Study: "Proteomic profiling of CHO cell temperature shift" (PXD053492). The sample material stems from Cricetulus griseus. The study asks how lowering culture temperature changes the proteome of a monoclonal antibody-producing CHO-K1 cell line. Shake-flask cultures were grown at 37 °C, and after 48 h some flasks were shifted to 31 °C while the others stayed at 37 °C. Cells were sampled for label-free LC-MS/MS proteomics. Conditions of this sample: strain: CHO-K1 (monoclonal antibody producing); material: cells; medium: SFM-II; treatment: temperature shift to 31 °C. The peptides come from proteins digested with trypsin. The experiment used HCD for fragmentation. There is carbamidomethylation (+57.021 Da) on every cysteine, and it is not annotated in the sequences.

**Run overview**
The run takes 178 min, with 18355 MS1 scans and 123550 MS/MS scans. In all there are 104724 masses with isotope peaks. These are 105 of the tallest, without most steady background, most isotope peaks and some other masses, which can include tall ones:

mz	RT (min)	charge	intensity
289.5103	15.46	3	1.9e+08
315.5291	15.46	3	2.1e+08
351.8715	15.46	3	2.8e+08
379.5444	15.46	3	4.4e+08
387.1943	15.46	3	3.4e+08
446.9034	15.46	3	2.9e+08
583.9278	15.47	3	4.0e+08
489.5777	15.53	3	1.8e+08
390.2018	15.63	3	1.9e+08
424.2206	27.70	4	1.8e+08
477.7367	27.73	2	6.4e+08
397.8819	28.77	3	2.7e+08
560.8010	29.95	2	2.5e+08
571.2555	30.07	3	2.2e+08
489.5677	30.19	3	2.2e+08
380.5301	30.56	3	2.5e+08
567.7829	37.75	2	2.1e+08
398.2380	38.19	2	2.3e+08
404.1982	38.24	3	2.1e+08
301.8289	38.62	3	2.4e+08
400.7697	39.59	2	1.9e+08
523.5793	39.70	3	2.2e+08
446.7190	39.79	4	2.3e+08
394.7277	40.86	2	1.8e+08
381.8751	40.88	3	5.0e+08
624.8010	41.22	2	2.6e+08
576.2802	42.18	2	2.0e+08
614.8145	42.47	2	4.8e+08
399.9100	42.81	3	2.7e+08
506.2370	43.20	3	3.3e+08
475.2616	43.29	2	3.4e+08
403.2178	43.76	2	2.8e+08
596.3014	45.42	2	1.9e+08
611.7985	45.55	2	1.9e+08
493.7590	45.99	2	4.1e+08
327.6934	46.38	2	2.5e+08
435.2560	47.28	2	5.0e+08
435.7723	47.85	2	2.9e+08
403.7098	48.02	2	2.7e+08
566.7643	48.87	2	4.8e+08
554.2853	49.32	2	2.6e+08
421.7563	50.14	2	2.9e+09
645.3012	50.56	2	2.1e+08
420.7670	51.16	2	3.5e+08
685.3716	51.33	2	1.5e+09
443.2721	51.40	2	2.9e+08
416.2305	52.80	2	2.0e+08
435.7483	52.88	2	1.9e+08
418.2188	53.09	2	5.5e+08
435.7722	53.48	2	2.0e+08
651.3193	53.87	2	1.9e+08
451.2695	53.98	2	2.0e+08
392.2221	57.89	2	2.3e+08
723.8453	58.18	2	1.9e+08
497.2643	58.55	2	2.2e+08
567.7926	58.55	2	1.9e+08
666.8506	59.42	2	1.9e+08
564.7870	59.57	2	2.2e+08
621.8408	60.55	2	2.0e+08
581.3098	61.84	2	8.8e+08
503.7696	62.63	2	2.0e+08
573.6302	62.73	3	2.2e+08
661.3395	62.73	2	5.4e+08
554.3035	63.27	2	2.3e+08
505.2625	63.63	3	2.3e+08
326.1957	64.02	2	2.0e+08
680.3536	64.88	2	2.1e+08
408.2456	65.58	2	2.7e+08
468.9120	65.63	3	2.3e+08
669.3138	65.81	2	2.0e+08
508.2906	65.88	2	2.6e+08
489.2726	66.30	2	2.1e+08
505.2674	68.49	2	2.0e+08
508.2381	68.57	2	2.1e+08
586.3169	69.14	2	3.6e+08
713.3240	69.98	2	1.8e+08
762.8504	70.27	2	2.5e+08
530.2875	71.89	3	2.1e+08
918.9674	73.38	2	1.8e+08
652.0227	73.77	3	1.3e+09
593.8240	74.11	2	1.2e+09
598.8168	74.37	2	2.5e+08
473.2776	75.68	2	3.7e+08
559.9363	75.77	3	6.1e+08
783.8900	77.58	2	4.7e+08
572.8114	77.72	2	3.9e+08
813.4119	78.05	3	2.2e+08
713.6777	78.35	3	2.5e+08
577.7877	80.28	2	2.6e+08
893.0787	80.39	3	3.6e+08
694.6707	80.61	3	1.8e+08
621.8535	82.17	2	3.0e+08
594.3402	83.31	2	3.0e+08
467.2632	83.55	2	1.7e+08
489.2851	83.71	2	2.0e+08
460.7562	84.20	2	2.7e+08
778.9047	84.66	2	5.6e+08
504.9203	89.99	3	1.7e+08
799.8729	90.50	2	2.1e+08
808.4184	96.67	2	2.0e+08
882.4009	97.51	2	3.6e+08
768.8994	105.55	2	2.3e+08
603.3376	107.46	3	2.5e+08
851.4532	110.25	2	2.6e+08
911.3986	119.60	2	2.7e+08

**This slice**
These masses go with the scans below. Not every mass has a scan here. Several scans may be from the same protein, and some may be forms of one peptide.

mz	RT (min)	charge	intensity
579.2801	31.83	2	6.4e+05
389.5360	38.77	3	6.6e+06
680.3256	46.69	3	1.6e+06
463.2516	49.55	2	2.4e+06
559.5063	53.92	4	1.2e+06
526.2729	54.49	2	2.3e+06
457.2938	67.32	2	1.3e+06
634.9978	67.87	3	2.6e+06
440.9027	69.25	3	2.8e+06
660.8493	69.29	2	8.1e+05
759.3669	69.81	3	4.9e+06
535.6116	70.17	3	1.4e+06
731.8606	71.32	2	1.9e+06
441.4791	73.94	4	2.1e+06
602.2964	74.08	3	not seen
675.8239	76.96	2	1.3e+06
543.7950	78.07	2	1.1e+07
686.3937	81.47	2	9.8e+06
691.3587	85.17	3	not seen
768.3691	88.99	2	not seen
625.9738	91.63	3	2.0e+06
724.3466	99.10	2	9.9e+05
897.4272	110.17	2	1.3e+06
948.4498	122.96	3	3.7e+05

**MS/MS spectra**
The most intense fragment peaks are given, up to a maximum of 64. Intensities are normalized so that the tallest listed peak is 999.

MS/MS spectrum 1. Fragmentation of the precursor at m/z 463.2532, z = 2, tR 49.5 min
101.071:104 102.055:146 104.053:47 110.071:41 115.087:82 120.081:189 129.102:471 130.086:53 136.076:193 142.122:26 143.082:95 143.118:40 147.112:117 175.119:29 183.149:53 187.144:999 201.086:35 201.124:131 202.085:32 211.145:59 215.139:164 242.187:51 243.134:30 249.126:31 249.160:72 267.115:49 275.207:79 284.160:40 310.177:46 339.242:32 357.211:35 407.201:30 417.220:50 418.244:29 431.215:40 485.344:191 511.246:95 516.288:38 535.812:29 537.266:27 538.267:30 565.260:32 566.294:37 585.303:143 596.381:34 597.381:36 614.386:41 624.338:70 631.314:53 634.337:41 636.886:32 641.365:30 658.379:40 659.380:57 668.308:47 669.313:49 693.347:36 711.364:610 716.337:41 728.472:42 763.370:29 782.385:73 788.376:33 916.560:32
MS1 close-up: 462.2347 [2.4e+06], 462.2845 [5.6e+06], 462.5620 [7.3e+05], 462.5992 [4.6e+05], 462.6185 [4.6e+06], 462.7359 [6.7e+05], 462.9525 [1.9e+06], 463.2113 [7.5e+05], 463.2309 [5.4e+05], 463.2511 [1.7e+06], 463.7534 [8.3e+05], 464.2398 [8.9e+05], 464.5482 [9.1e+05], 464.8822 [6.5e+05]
Proposed peptide: TISLSNYK
Match confidence: high, 99%
Other possibilities: nothing close
Protein: NADH-ubiquinone oxidoreductase chain 5 (ND5, C9VZQ4)
Peaks accounted for: y1 147.112; y2 310.177; y4 511.246; y5 624.338; y6 711.364; b2 215.139; y1-H2O 129.102; y1-NH3 130.086; y6-H2O 693.347; b3-H2O 284.160; a2 187.144; internal IS 201.124; Y immonium 136.076

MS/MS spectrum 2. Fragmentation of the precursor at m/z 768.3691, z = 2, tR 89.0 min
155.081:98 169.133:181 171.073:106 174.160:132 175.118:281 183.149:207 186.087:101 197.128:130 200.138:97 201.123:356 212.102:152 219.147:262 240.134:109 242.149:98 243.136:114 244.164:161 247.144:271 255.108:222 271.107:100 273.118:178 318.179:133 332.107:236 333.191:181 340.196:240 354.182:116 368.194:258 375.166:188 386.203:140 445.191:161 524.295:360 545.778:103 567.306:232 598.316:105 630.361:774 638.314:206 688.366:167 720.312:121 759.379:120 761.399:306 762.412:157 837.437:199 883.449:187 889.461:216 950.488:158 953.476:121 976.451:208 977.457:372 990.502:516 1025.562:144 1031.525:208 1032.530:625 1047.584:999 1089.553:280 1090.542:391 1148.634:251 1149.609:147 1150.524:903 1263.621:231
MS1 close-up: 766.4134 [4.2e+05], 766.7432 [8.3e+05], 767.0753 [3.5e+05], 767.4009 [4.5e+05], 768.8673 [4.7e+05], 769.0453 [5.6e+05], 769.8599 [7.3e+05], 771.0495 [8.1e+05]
Proposed peptide: GGGTLCTQMPSLWK
Match confidence: high, 99%
Other possibilities: nothing close
Protein: Deoxyribonuclease-2-alpha (Dnase2, G3HCX3)
Peaks accounted for: y2 333.191; y5 630.361; y6 761.399; y7 889.461; y8 990.502; y9 1150.524; y10 1263.621; b4 273.118; b5 386.203; b4-H2O 255.108; b5-H2O 368.194

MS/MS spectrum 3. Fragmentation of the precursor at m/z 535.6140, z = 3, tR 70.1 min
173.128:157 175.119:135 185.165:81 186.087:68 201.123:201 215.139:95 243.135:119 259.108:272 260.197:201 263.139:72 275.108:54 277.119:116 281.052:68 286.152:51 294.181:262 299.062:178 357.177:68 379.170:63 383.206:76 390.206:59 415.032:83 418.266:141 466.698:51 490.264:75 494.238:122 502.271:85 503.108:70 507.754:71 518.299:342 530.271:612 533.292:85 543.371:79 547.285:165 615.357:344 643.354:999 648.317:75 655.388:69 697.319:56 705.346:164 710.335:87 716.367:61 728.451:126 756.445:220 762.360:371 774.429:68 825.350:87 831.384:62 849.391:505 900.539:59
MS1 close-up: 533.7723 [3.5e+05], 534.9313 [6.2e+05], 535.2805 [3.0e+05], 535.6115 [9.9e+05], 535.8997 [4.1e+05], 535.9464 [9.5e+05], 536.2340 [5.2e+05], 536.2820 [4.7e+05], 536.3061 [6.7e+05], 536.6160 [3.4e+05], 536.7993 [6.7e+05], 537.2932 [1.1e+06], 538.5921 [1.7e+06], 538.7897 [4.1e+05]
Proposed peptide: REPFLLSGGDDGTLK
Match confidence: high, 99%
Other possibilities: nothing close
Protein: Glutamate-rich WD repeat-containing protein 1 (Grwd1, A0A3L7HI24)
Peaks accounted for: y2 260.197; y4 418.266; y5 533.292; y6 648.317; y7 705.346; y8 762.360; y9 849.391; b2 286.152; b3 383.206; b4 530.271; b5 643.354; b6 756.445; y4-NH3^2 201.123; y9-H2O 831.384; y14-NH3^2 716.367; a5 615.357; internal TL 215.139

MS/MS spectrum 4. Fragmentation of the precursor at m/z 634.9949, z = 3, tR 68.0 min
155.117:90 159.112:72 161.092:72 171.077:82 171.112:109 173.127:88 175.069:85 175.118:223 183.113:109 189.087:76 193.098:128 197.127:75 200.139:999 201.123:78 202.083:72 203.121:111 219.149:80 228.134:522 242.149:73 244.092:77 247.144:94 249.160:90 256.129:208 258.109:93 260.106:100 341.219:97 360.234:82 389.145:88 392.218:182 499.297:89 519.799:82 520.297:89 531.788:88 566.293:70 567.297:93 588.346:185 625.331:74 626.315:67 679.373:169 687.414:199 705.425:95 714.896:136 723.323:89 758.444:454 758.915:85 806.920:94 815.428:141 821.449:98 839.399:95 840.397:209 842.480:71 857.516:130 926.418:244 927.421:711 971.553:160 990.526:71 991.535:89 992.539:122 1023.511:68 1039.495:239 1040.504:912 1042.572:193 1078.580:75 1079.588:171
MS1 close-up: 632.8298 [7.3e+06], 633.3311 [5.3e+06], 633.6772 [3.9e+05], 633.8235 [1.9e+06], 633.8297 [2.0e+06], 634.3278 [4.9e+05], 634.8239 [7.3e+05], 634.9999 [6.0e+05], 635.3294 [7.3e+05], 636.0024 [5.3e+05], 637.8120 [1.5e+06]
Proposed peptide: SSVNSASDLANVAVIDGKR
Match confidence: fairly high, 90%
Other possibilities: nothing close
Protein: Elongator complex protein 1 (Elp1, G3H9F5)
Peaks accounted for: y1 175.118; y3 360.234; y5 588.346; y6 687.414; y7 758.444; y8 857.516; y9 971.553; y13^2 679.373; y14^2 714.896; y16^2 815.428; b2 175.069; y16-NH3^2 806.920; b3-H2O 256.129

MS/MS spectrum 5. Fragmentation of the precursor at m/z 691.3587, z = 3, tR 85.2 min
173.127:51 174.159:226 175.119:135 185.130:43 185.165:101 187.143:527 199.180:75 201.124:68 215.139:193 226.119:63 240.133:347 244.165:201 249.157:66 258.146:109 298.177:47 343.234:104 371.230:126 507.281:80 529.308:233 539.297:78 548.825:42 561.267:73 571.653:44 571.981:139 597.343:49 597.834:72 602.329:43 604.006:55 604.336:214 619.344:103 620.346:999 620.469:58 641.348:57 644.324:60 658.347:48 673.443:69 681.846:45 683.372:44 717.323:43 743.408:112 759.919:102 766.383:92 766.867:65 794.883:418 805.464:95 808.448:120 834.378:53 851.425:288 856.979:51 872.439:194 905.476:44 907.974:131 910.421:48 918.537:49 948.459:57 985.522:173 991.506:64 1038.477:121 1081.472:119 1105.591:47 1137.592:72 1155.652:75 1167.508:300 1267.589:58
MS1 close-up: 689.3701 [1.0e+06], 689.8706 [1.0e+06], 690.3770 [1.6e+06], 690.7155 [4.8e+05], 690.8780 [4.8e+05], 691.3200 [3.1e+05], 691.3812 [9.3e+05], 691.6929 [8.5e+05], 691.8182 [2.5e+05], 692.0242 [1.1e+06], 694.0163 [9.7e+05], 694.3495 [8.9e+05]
Proposed peptide: GTVLIGSECGLIEVDPEKR
Match confidence: high, 99%
Other possibilities: nothing close
Protein: Elongator complex protein 1 (Elp1, G3H9F5)
Peaks accounted for: y1 175.119; y4 529.308; y5 644.324; y6 743.408; y7 872.439; y8 985.522; y10 1155.652; y11^2 658.347; y13^2 766.383; y14^2 794.883; y15^2 851.425; y16^2 907.974; b3 258.146; b4 371.230; b3-H2O 240.133; a4 343.234

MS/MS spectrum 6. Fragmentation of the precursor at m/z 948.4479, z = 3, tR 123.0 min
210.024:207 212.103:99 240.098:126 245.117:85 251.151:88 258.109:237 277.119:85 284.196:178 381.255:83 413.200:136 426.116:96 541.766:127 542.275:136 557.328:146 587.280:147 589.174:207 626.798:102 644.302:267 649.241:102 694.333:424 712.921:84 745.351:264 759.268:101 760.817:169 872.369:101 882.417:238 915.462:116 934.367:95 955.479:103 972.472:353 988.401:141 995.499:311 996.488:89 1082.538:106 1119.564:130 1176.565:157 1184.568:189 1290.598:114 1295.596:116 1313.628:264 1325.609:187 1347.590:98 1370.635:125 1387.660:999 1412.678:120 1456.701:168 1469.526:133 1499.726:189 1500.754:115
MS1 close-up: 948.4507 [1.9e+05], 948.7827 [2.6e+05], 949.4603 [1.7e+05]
Proposed peptide: SPLDPDSGLLSCTLPNGFGGLTGPEGER
Match confidence: high, 99%
Other possibilities: nothing close
Protein: SUMO/sentrin specific peptidase 3 (Senp3, G3GY76)
Peaks accounted for: y5 587.280; y6 644.302; y7 745.351; y9 915.462; y10 972.472; y11 1119.564; y12 1176.565; y13 1290.598; y14 1387.660; y14^2 694.333; y15 1500.754; b4 413.200; b9 882.417; b10 995.499; b11 1082.538; b14 1456.701; y14-NH3 1370.635; b13-H2O 1325.609; internal PN 212.103; internal GLL 284.196

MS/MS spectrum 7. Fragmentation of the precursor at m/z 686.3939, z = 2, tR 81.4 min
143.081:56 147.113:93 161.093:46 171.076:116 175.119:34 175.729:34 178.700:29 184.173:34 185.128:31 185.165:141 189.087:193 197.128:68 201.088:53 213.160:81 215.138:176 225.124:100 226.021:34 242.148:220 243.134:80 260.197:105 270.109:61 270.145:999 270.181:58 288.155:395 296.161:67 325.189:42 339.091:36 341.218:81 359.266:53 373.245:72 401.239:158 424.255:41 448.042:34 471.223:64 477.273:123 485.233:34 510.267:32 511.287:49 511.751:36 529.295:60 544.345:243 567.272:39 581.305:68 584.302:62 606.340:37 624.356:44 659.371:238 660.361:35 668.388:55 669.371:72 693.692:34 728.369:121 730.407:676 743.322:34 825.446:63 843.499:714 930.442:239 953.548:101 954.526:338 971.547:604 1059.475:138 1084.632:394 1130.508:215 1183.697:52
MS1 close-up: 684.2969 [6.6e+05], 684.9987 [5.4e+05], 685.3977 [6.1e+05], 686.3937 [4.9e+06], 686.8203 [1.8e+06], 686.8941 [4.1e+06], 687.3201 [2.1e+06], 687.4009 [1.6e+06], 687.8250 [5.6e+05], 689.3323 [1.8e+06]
Proposed peptide: STVIQLADGQVLK
Match confidence: high, 99%
Other possibilities: nothing close
Protein: Elongator complex protein 1 (Elp1, G3H9F5)
Peaks accounted for: y1 147.113; y2 260.197; y3 359.266; y5 544.345; y6 659.371; y7 730.407; y8 843.499; y9 971.547; y10 1084.632; y11 1183.697; b2 189.087; b3 288.155; b4 401.239; b5 529.295; y9-H2O 953.548; y9-NH3 954.526; y9-H2O^2 477.273; b2-H2O 171.076; b3-H2O 270.145; b5-H2O 511.287; a2 161.093; a4 373.245; internal LA 185.128; internal VI-CO 185.165; internal VI 213.160; internal IQ 242.148; internal VIQ 341.218
Probably mixed in: ELAESDFASTFR (2+), giving y1 175.119; b2 243.134; y4 510.267; y5 581.305; y6 728.369; y9 1059.475; y10 1130.508

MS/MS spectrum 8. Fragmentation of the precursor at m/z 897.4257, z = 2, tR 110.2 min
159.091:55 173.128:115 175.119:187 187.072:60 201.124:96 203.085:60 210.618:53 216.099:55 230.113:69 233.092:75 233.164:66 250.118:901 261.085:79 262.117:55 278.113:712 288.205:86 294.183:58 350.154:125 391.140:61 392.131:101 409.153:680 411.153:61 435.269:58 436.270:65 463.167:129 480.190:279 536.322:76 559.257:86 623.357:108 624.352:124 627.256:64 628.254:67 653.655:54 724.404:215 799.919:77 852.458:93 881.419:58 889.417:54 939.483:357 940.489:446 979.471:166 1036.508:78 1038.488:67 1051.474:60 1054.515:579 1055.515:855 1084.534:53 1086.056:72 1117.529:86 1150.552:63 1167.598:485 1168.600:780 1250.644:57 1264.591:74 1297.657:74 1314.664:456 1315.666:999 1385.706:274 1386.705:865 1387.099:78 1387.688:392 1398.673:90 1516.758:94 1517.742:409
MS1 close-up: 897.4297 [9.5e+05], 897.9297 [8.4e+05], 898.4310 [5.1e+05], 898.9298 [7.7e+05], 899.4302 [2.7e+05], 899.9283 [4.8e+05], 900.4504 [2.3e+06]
Proposed peptide: NYMAFLDSQTSTFIR
Match confidence: high, 99%
Other possibilities: nothing close
Protein: Elongator complex protein 1 (Elp1, G3H9F5)
Peaks accounted for: y1 175.119; y2 288.205; y3 435.269; y4 536.322; y5 623.357; y6 724.404; y7 852.458; y8 939.483; y9 1054.515; y10 1167.598; y11 1314.664; y12 1385.706; y13 1516.758; b2 278.113; b3 409.153; b4 480.190; b5 627.256; y9-H2O 1036.508; y11-NH3 1297.657; b2-NH3 261.085; b3-H2O 391.140; b3-NH3 392.131; b4-NH3 463.167; a2 250.118; internal MA 203.085; internal SQ 216.099; internal QT 230.113; internal MAF 350.154

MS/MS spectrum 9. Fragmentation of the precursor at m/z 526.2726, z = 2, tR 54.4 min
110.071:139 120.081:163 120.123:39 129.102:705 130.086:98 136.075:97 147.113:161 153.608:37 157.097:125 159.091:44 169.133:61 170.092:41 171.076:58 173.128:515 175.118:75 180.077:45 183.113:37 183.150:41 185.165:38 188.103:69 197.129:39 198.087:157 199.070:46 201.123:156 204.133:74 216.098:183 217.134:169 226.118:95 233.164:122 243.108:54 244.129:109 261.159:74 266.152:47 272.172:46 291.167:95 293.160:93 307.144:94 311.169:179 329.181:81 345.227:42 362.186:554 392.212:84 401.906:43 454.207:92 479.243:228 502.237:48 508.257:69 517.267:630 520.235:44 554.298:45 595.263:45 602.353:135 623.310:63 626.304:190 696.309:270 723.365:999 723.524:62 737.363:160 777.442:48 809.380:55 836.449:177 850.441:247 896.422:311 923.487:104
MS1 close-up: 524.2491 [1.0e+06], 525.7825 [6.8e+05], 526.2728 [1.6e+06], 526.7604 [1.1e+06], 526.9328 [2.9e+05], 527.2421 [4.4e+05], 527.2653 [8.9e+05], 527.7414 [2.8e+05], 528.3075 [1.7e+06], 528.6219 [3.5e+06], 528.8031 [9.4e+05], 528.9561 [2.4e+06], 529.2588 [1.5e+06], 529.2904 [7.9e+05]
Proposed peptide: QSLPFSTSGK
Match confidence: high, 99%
Other possibilities: nothing close
Protein: Elongator complex protein 1 (Elp1, G3H9F5)
Peaks accounted for: y1 147.113; y2 204.133; y3 291.167; y4 392.212; y5 479.243; y7 723.365; y7^2 362.186; y8 836.449; y9 923.487; b2 216.098; b3 329.181; y1-H2O 129.102; y1-NH3 130.086; b2-H2O 198.087; b2-NH3 199.070; b3-H2O 311.169; a2 188.103; p-H2O^2 517.267; internal SL-CO 173.128; internal SL-H2O 183.113; internal SL 201.123; internal PFSTS 520.235; F immonium 120.081
Probably mixed in: GVSINQFCK (2+), giving b2 157.097; b3 244.129; y2 307.144; y3 454.207; y5 696.309; y7 896.422

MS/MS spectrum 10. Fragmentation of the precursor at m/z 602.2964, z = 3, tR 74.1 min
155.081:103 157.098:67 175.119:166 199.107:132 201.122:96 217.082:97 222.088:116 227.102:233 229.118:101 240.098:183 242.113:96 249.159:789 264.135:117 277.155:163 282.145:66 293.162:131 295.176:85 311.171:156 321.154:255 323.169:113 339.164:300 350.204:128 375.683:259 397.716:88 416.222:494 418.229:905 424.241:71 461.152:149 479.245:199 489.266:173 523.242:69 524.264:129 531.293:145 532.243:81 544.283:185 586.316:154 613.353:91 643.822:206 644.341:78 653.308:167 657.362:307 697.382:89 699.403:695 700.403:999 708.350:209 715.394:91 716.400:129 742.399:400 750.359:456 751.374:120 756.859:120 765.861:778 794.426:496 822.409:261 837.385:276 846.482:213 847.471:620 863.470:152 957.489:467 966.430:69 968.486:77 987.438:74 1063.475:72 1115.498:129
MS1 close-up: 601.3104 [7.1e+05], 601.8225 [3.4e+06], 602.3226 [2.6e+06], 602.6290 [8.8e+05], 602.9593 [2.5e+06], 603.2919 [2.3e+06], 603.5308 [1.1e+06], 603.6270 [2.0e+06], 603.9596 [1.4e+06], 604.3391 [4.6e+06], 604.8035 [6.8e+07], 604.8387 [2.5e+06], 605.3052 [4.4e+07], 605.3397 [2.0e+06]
Proposed peptide: KLEELEPESPEYWR
Match confidence: high, 99%
Other possibilities: nothing close
Protein: Large ribosomal subunit protein mL54 (Mrpl54, G3HSK8)
Peaks accounted for: y1 175.119; y3 524.264; y4 653.308; y5 750.359; y5^2 375.683; y6 837.385; y7 966.430; y8 1063.475; y8^2 532.243; b5 613.353; b6 742.399; b8 968.486; y8-H2O^2 523.242; b7-NH3 822.409

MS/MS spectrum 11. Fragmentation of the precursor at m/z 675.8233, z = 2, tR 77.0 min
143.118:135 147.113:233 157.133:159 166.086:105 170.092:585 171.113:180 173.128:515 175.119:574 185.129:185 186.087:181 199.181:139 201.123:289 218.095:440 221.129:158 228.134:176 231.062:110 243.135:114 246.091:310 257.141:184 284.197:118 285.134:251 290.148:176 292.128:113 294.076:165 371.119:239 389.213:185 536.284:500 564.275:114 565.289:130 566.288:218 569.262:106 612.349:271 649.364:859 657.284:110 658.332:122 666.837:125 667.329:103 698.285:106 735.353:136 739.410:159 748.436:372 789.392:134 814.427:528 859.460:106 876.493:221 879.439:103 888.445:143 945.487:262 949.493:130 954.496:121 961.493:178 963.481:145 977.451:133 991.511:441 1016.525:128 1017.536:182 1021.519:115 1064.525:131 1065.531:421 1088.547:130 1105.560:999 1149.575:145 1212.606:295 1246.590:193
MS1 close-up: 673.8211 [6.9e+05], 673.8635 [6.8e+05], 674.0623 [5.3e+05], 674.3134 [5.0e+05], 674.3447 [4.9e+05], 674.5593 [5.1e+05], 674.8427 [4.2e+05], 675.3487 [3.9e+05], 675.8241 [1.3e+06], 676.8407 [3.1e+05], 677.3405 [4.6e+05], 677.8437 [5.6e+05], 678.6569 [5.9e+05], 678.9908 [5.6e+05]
Proposed peptide: NMNDQVLFVDR
Match confidence: high, 99%
Other possibilities: nothing close
Protein: Interleukin-18 (Il18, G3H2H9)
Peaks accounted for: y1 175.119; y2 290.148; y3 389.213; y4 536.284; y5 649.364; y6 748.436; y7 876.493; y8 991.511; y9 1105.560; b2 246.091; y7-NH3 859.460; y9-NH3 1088.547; a2 218.095

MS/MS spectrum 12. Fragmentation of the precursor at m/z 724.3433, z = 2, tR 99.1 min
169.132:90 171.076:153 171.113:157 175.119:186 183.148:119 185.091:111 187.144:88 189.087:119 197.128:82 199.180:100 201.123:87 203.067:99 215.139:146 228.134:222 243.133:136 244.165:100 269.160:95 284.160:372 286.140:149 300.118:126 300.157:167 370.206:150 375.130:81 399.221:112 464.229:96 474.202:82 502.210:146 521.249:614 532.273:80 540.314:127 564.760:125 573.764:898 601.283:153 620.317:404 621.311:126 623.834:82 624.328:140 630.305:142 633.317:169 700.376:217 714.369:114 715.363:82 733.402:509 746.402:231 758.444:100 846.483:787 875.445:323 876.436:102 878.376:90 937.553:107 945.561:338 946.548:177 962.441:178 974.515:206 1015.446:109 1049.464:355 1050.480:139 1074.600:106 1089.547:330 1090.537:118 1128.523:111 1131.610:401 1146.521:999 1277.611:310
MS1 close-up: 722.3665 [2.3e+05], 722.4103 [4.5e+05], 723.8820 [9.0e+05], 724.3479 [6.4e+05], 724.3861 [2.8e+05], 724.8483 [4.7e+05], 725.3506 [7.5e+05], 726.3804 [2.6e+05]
Proposed peptide: not identified
Several fragments fit a peptide of similar m/z: SDIGEVILVGGMTR (2+), giving y1 175.119; b2 203.067; y4 464.229; y5 521.249; b6 601.283; y6 620.317; b7 714.369; y7 733.402; y8 846.483; y9 945.561; y10 1074.600

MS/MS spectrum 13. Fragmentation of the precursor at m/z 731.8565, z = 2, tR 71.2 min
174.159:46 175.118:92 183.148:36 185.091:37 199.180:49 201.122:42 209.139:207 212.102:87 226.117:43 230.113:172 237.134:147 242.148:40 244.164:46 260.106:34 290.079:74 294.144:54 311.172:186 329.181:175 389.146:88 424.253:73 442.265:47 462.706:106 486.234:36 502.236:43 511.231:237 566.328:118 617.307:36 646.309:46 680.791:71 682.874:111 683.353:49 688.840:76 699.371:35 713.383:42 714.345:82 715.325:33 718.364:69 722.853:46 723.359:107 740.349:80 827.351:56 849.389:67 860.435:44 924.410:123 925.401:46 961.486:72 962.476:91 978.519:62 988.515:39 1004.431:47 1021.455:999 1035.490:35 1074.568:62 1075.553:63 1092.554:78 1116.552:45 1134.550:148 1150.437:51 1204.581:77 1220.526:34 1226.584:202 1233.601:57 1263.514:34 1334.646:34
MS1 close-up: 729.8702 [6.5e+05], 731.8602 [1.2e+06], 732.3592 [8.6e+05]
Proposed peptide: QTVIPPPMCTYR
Match confidence: high, 99%
Other possibilities: nothing close
Protein: Elongator complex protein 1 (Elp1, G3H9F5)
Peaks accounted for: y1 175.118; y6 827.351; y7 924.410; y7^2 462.706; y8 1021.455; y8^2 511.231; y9 1134.550; y10 1233.601; y10^2 617.307; y11 1334.646; b2 230.113; b3 329.181; b4 442.265; y8-NH3 1004.431; b2-H2O 212.102; b3-H2O 311.172; b4-H2O 424.253; p-H2O^2 722.853; internal TV 201.122

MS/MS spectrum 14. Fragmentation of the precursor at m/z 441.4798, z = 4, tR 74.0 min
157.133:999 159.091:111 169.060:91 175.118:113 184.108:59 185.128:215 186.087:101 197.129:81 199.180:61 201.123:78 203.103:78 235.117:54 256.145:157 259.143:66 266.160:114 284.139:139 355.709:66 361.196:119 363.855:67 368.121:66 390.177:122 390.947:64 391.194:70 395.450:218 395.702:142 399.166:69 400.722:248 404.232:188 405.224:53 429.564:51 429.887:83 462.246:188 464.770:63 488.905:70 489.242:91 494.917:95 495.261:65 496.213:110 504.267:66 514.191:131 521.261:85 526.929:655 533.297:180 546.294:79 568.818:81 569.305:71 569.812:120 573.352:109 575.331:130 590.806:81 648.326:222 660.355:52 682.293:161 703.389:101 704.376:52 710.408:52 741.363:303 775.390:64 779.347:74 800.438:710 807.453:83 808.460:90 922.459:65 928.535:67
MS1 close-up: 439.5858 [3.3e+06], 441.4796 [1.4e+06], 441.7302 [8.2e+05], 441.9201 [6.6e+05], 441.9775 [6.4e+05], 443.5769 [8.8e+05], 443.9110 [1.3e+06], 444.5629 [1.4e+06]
Proposed peptide: ALPWDDHKPQITWR
Match confidence: high, 99%
Other possibilities: nothing close
Protein: Elongator complex protein 1 (Elp1, G3H9F5)
Peaks accounted for: y1 175.118; y2 361.196; y3 462.246; y4 575.331; y5 703.389; y6 800.438; y6^2 400.722; y7 928.535; y7^2 464.770; y8^2 533.297; y9^2 590.806; y10^2 648.326; y11^2 741.363; y12^3 526.929; y12^4 395.450; b2 185.128; a2 157.133; internal PW-CO 256.145; internal HK 266.160; internal PW 284.139; internal DDH 368.121; internal PWD 399.166; internal DDHK 496.213; internal PWDD 514.191; internal PWDDHK 779.347; W immonium 159.091; y12^4+i 395.702

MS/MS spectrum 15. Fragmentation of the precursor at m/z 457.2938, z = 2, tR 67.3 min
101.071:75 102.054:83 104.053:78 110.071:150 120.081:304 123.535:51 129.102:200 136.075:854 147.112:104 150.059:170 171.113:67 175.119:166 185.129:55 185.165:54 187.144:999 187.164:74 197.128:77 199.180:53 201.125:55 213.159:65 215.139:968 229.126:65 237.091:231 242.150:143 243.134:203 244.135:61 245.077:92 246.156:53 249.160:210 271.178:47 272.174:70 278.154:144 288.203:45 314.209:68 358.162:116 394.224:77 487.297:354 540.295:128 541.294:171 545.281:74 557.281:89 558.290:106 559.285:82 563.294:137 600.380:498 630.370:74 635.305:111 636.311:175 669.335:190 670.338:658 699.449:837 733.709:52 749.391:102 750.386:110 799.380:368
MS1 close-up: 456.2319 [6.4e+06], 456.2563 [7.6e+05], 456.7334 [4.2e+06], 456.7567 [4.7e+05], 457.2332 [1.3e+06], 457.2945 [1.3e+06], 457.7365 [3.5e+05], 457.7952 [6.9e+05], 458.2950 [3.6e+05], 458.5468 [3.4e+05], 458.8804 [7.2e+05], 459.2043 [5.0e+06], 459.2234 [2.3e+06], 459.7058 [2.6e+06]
Proposed peptide: TLVLAQIR
Match confidence: high, 99%
Other possibilities: nothing close
Protein: Elongator complex protein 1 (Elp1, G3H9F5)
Peaks accounted for: y1 175.119; y2 288.203; y4 487.297; y5 600.380; y6 699.449; b2 215.139; b3 314.209; y2-NH3 271.178; b2-H2O 197.128; a2 187.144; Q immonium 101.071

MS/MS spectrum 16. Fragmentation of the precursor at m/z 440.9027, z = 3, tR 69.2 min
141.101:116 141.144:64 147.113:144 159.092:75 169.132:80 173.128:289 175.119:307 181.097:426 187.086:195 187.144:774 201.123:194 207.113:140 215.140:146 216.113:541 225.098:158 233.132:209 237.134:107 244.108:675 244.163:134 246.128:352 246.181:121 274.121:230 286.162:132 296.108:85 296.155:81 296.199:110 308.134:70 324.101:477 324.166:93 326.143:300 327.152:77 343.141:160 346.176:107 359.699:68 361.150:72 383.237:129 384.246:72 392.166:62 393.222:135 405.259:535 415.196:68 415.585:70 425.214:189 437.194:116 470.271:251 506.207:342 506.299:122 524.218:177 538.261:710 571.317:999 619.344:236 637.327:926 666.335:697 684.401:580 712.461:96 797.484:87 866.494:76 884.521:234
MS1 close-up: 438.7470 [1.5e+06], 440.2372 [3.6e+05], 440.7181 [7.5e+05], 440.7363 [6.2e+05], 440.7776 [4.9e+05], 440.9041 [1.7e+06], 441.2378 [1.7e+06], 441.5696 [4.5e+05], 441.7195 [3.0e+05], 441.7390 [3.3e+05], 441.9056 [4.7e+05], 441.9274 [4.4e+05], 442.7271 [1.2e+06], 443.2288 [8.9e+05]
Proposed peptide: YCLSILTSHVK
Match confidence: high, 99%
Other possibilities: nothing close
Protein: Elongator complex protein 1 (Elp1, G3H9F5)
Peaks accounted for: y1 147.113; y2 246.181; y3 383.237; y4 470.271; y5 571.317; y5^2 286.162; y6 684.401; y7 797.484; y8 884.521; b2 324.101; b3 437.194; b4 524.218; b9^2 538.261; y8-H2O 866.494; b4-H2O 506.207; a2 296.108; internal TSH-H2O 308.134; internal SHV 324.166; internal TSH 326.143; internal CLS-H2O 343.141; internal CLS 361.150; internal TSHV 425.214

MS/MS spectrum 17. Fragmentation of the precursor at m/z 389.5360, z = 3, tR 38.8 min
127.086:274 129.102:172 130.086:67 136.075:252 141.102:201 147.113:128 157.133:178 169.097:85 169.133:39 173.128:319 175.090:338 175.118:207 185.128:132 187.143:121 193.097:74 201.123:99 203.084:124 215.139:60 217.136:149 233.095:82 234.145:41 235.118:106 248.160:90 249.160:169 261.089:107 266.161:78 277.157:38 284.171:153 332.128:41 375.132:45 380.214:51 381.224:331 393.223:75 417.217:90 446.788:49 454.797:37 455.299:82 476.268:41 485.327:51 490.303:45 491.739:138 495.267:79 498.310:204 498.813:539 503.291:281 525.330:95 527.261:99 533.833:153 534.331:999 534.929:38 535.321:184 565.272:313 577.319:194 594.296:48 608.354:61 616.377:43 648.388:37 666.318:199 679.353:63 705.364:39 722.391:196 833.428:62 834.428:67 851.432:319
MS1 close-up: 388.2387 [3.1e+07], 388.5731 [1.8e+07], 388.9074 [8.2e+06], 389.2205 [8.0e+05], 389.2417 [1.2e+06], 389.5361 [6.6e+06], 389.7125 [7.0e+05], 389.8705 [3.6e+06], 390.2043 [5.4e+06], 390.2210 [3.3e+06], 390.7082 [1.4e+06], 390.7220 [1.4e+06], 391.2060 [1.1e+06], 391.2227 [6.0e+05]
Proposed peptide: IAMENINPHK
Match confidence: high, 99%
Other possibilities: nothing close
Protein: Elongator complex protein 1 (Elp1, G3H9F5)
Peaks accounted for: y1 147.113; y2 284.171; y3 381.224; y4 495.267; y5 608.354; y6 722.391; y7 851.432; y8^2 491.739; y9^2 527.261; b2 185.128; y1-H2O 129.102; y1-NH3 130.086; y2-H2O 266.161; y6-NH3 705.364; y7-H2O 833.428; y7-H2O^2 417.217; a2 157.133; internal AME 332.128; internal MEN 375.132; y7-H2O+i 834.428

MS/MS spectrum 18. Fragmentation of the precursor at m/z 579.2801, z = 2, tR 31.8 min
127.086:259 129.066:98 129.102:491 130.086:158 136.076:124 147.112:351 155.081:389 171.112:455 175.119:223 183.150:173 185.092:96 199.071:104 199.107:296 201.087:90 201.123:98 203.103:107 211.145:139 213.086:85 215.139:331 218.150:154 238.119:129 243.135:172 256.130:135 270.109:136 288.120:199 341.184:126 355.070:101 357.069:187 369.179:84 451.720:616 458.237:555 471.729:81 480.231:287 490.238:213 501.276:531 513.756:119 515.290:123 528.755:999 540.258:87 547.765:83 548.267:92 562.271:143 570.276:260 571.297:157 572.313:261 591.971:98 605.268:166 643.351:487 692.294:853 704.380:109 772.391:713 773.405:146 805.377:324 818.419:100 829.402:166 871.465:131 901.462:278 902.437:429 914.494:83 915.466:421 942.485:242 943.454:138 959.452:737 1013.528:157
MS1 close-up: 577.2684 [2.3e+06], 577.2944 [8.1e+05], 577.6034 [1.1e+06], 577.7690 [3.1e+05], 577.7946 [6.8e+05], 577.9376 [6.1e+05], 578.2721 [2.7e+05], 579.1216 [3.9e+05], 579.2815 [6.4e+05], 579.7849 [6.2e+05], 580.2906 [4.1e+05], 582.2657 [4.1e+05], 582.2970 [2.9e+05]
Proposed peptide: TPGPLSDNNSR
Match confidence: high, 99%
Other possibilities: nothing close
Protein: VPS26 retromer complex component B (Vps26b, G3GTV9)
Peaks accounted for: y1 175.119; y4 490.238; y5 605.268; y6 692.294; y7 805.377; y8 902.437; y8^2 451.720; y9 959.452; y9^2 480.231; y10^2 528.755; b2 199.107; b3 256.130; b3-H2O 238.119; a2 171.112; p-H2O^2 570.276

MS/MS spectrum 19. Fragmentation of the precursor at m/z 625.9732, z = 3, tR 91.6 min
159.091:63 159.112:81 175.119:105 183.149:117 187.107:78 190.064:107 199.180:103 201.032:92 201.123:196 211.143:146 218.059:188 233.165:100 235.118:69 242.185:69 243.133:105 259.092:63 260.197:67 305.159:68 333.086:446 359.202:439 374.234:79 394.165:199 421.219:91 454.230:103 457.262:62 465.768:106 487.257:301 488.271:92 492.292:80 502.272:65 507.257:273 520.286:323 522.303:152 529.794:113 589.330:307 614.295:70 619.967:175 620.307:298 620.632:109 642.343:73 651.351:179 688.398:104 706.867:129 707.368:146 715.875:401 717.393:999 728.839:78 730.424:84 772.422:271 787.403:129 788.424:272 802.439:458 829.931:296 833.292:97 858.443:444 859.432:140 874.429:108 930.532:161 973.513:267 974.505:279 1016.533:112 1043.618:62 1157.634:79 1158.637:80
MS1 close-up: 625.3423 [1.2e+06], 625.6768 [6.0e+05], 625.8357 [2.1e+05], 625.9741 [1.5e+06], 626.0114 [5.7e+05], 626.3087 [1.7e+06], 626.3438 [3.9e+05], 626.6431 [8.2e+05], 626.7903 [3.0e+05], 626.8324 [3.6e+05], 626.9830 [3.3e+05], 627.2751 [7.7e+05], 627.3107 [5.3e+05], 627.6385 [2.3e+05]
Proposed peptide: CGDLEEELKNVTNNLK
Match confidence: high, 99%
Other possibilities: nothing close
Protein: Tropomyosin 4 (Tpm4, A0A8C2QIX5)
Peaks accounted for: y2 260.197; y3 374.234; y5 589.330; y6 688.398; y7 802.439; y8 930.532; y8^2 465.768; y9 1043.618; y11^2 651.351; y12^2 715.875; y13^2 772.422; y14^2 829.931; y15^2 858.443; b2 218.059; b3 333.086; b7 833.292; y2-H2O 242.185; y8-NH3^2 457.262; y11-H2O^2 642.343; y12-H2O^2 706.867; y12-NH3^2 707.368; a2 190.064; p-H2O^3 619.967; internal VT 201.123; internal LE 243.133; internal EE 259.092; p-H2O^3+i 620.307
Probably mixed in: VSPHVPLQDLAPIICSK (3+), giving b2 187.107; b4 421.219; y4 507.257; b5 520.286; y6 717.393; b7 730.424; b9 973.513; b11 1157.634

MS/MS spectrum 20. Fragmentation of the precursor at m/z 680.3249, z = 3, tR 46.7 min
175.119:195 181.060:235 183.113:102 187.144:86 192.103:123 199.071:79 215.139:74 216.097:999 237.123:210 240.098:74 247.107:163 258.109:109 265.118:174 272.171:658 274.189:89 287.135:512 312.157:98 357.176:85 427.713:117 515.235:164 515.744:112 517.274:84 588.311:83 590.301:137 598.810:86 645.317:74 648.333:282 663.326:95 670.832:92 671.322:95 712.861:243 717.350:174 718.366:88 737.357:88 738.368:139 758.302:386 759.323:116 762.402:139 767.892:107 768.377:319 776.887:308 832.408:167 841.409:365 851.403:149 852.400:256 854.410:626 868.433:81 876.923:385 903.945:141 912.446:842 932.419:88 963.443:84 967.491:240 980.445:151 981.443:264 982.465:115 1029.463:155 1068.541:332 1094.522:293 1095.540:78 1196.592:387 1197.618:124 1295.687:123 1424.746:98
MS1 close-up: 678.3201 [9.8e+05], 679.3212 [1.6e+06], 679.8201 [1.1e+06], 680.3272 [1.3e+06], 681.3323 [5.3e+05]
Proposed peptide: SQAAEQEVQTIHEENVAR
Match confidence: fairly high, 90%
Other possibilities: nothing close
Protein: RNA polymerase II associated protein 1 (Rpap1, A0A8C2M462)
Peaks accounted for: y1 175.119; y5 588.311; y6 717.350; y7 854.410; y7^2 427.713; y8 967.491; y9 1068.541; y10 1196.592; y10^2 598.810; y11 1295.687; y11^2 648.333; y12^2 712.861; y13^2 776.887; y14^2 841.409; y15^2 876.923; y16^2 912.446; b2 216.097; b3 287.135; y13-H2O^2 767.892; y13-NH3^2 768.377; y14-H2O^2 832.408; y16-NH3^2 903.945; b2-NH3 199.071; internal TI-CO 187.144; internal TI 215.139; internal EQ-H2O 240.098; internal EQ 258.109; internal QEV 357.176
Probably mixed in: YTLENGYNANAK (2+), giving b2 265.118; y5 517.274; y7 737.357; y8 851.403; y9 980.445

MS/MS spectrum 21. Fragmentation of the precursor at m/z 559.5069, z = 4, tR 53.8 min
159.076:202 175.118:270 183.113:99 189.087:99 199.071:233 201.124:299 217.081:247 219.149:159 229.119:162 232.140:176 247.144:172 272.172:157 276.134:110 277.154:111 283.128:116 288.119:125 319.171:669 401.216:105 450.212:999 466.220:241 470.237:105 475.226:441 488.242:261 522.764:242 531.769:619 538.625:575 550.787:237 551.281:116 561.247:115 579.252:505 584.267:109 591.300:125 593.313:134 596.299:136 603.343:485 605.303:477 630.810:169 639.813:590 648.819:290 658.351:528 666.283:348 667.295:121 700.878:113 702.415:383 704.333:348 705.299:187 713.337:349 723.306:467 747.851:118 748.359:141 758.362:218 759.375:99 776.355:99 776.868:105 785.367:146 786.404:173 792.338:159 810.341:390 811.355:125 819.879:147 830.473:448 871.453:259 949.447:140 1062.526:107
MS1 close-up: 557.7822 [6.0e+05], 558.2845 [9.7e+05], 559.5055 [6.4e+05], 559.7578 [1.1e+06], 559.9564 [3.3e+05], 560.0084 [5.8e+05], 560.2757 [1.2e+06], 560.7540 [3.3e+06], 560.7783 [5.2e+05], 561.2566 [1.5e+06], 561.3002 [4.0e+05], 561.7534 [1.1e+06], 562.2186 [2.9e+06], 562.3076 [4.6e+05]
Proposed peptide: EVAHRPGSDLFSESGSEMSGR
Match confidence: high, 99%
Other possibilities: nothing close
Protein: Elongator complex protein 1 (Elp1, G3H9F5)
Peaks accounted for: y1 175.118; y2 232.140; y3 319.171; y4 450.212; y5 579.252; y6 666.283; y7 723.306; y8 810.341; b2 229.119; b5 593.313; b9 949.447; b9^2 475.226; b10 1062.526; b10^2 531.769; b11^2 605.303; b12^2 648.819; b13^2 713.337; b15^2 785.367; y5-H2O 561.247; y7-H2O 705.299; b9-H2O^2 466.220; b10-H2O^2 522.764; b11-H2O^2 596.299; b12-H2O^2 639.813; b13-H2O^2 704.333; b14-H2O^2 747.851; b15-H2O^2 776.355; b16-H2O^2 819.879; a2 201.124; internal SE-CO 189.087; internal SE-H2O 199.071; internal SE 217.081
Probably mixed in: TGEGAVSLVER (2+), giving b2 159.076; b3 288.119; y5 603.343; y6 702.415; y8 830.473

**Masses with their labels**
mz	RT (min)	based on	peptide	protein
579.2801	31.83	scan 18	TPGPLSDNNSR	Vps26b
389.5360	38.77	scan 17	IAMENINPHK	Elp1
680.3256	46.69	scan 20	SQAAEQEVQTIHEENVAR	Rpap1
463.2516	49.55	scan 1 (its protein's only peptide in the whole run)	TISLSNYK	ND5 (rests on one peptide)
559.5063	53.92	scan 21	EVAHRPGSDLFSESGSEMSGR	Elp1
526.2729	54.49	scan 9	QSLPFSTSGK	Elp1
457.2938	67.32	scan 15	TLVLAQIR	Elp1
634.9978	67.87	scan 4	SSVNSASDLANVAVIDGKR	Elp1
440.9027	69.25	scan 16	YCLSILTSHVK	Elp1
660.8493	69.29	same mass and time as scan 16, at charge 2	YCLSILTSHVK	Elp1
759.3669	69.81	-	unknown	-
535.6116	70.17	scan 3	REPFLLSGGDDGTLK	Grwd1
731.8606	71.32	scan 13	QTVIPPPMCTYR	Elp1
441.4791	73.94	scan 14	ALPWDDHKPQITWR	Elp1
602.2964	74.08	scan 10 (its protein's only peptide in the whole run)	KLEELEPESPEYWR	Mrpl54 (rests on one peptide)
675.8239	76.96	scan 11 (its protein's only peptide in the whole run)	NMNDQVLFVDR	Il18 (rests on one peptide)
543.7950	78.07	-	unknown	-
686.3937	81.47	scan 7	STVIQLADGQVLK	Elp1
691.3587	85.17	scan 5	GTVLIGSECGLIEVDPEKR	Elp1
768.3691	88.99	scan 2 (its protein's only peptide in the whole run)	GGGTLCTQMPSLWK	Dnase2 (rests on one peptide)
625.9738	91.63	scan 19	CGDLEEELKNVTNNLK	Tpm4
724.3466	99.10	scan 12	unknown	-
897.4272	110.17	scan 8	NYMAFLDSQTSTFIR	Elp1
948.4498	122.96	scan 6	SPLDPDSGLLSCTLPNGFGGLTGPEGER	Senp3

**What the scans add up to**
- Scans 4, 5, 7, 8, 9, 13, 14, 15, 16, 17 and 21: 11 peptides of Elongator complex protein 1 (Elp1, G3H9F5). These scans cover residues 31-49, 188-201, 334-343, 380-398, 406-417, 568-580, 723-730, 825-845, 1119-1133 and 1156-1176 of its 1331 residues.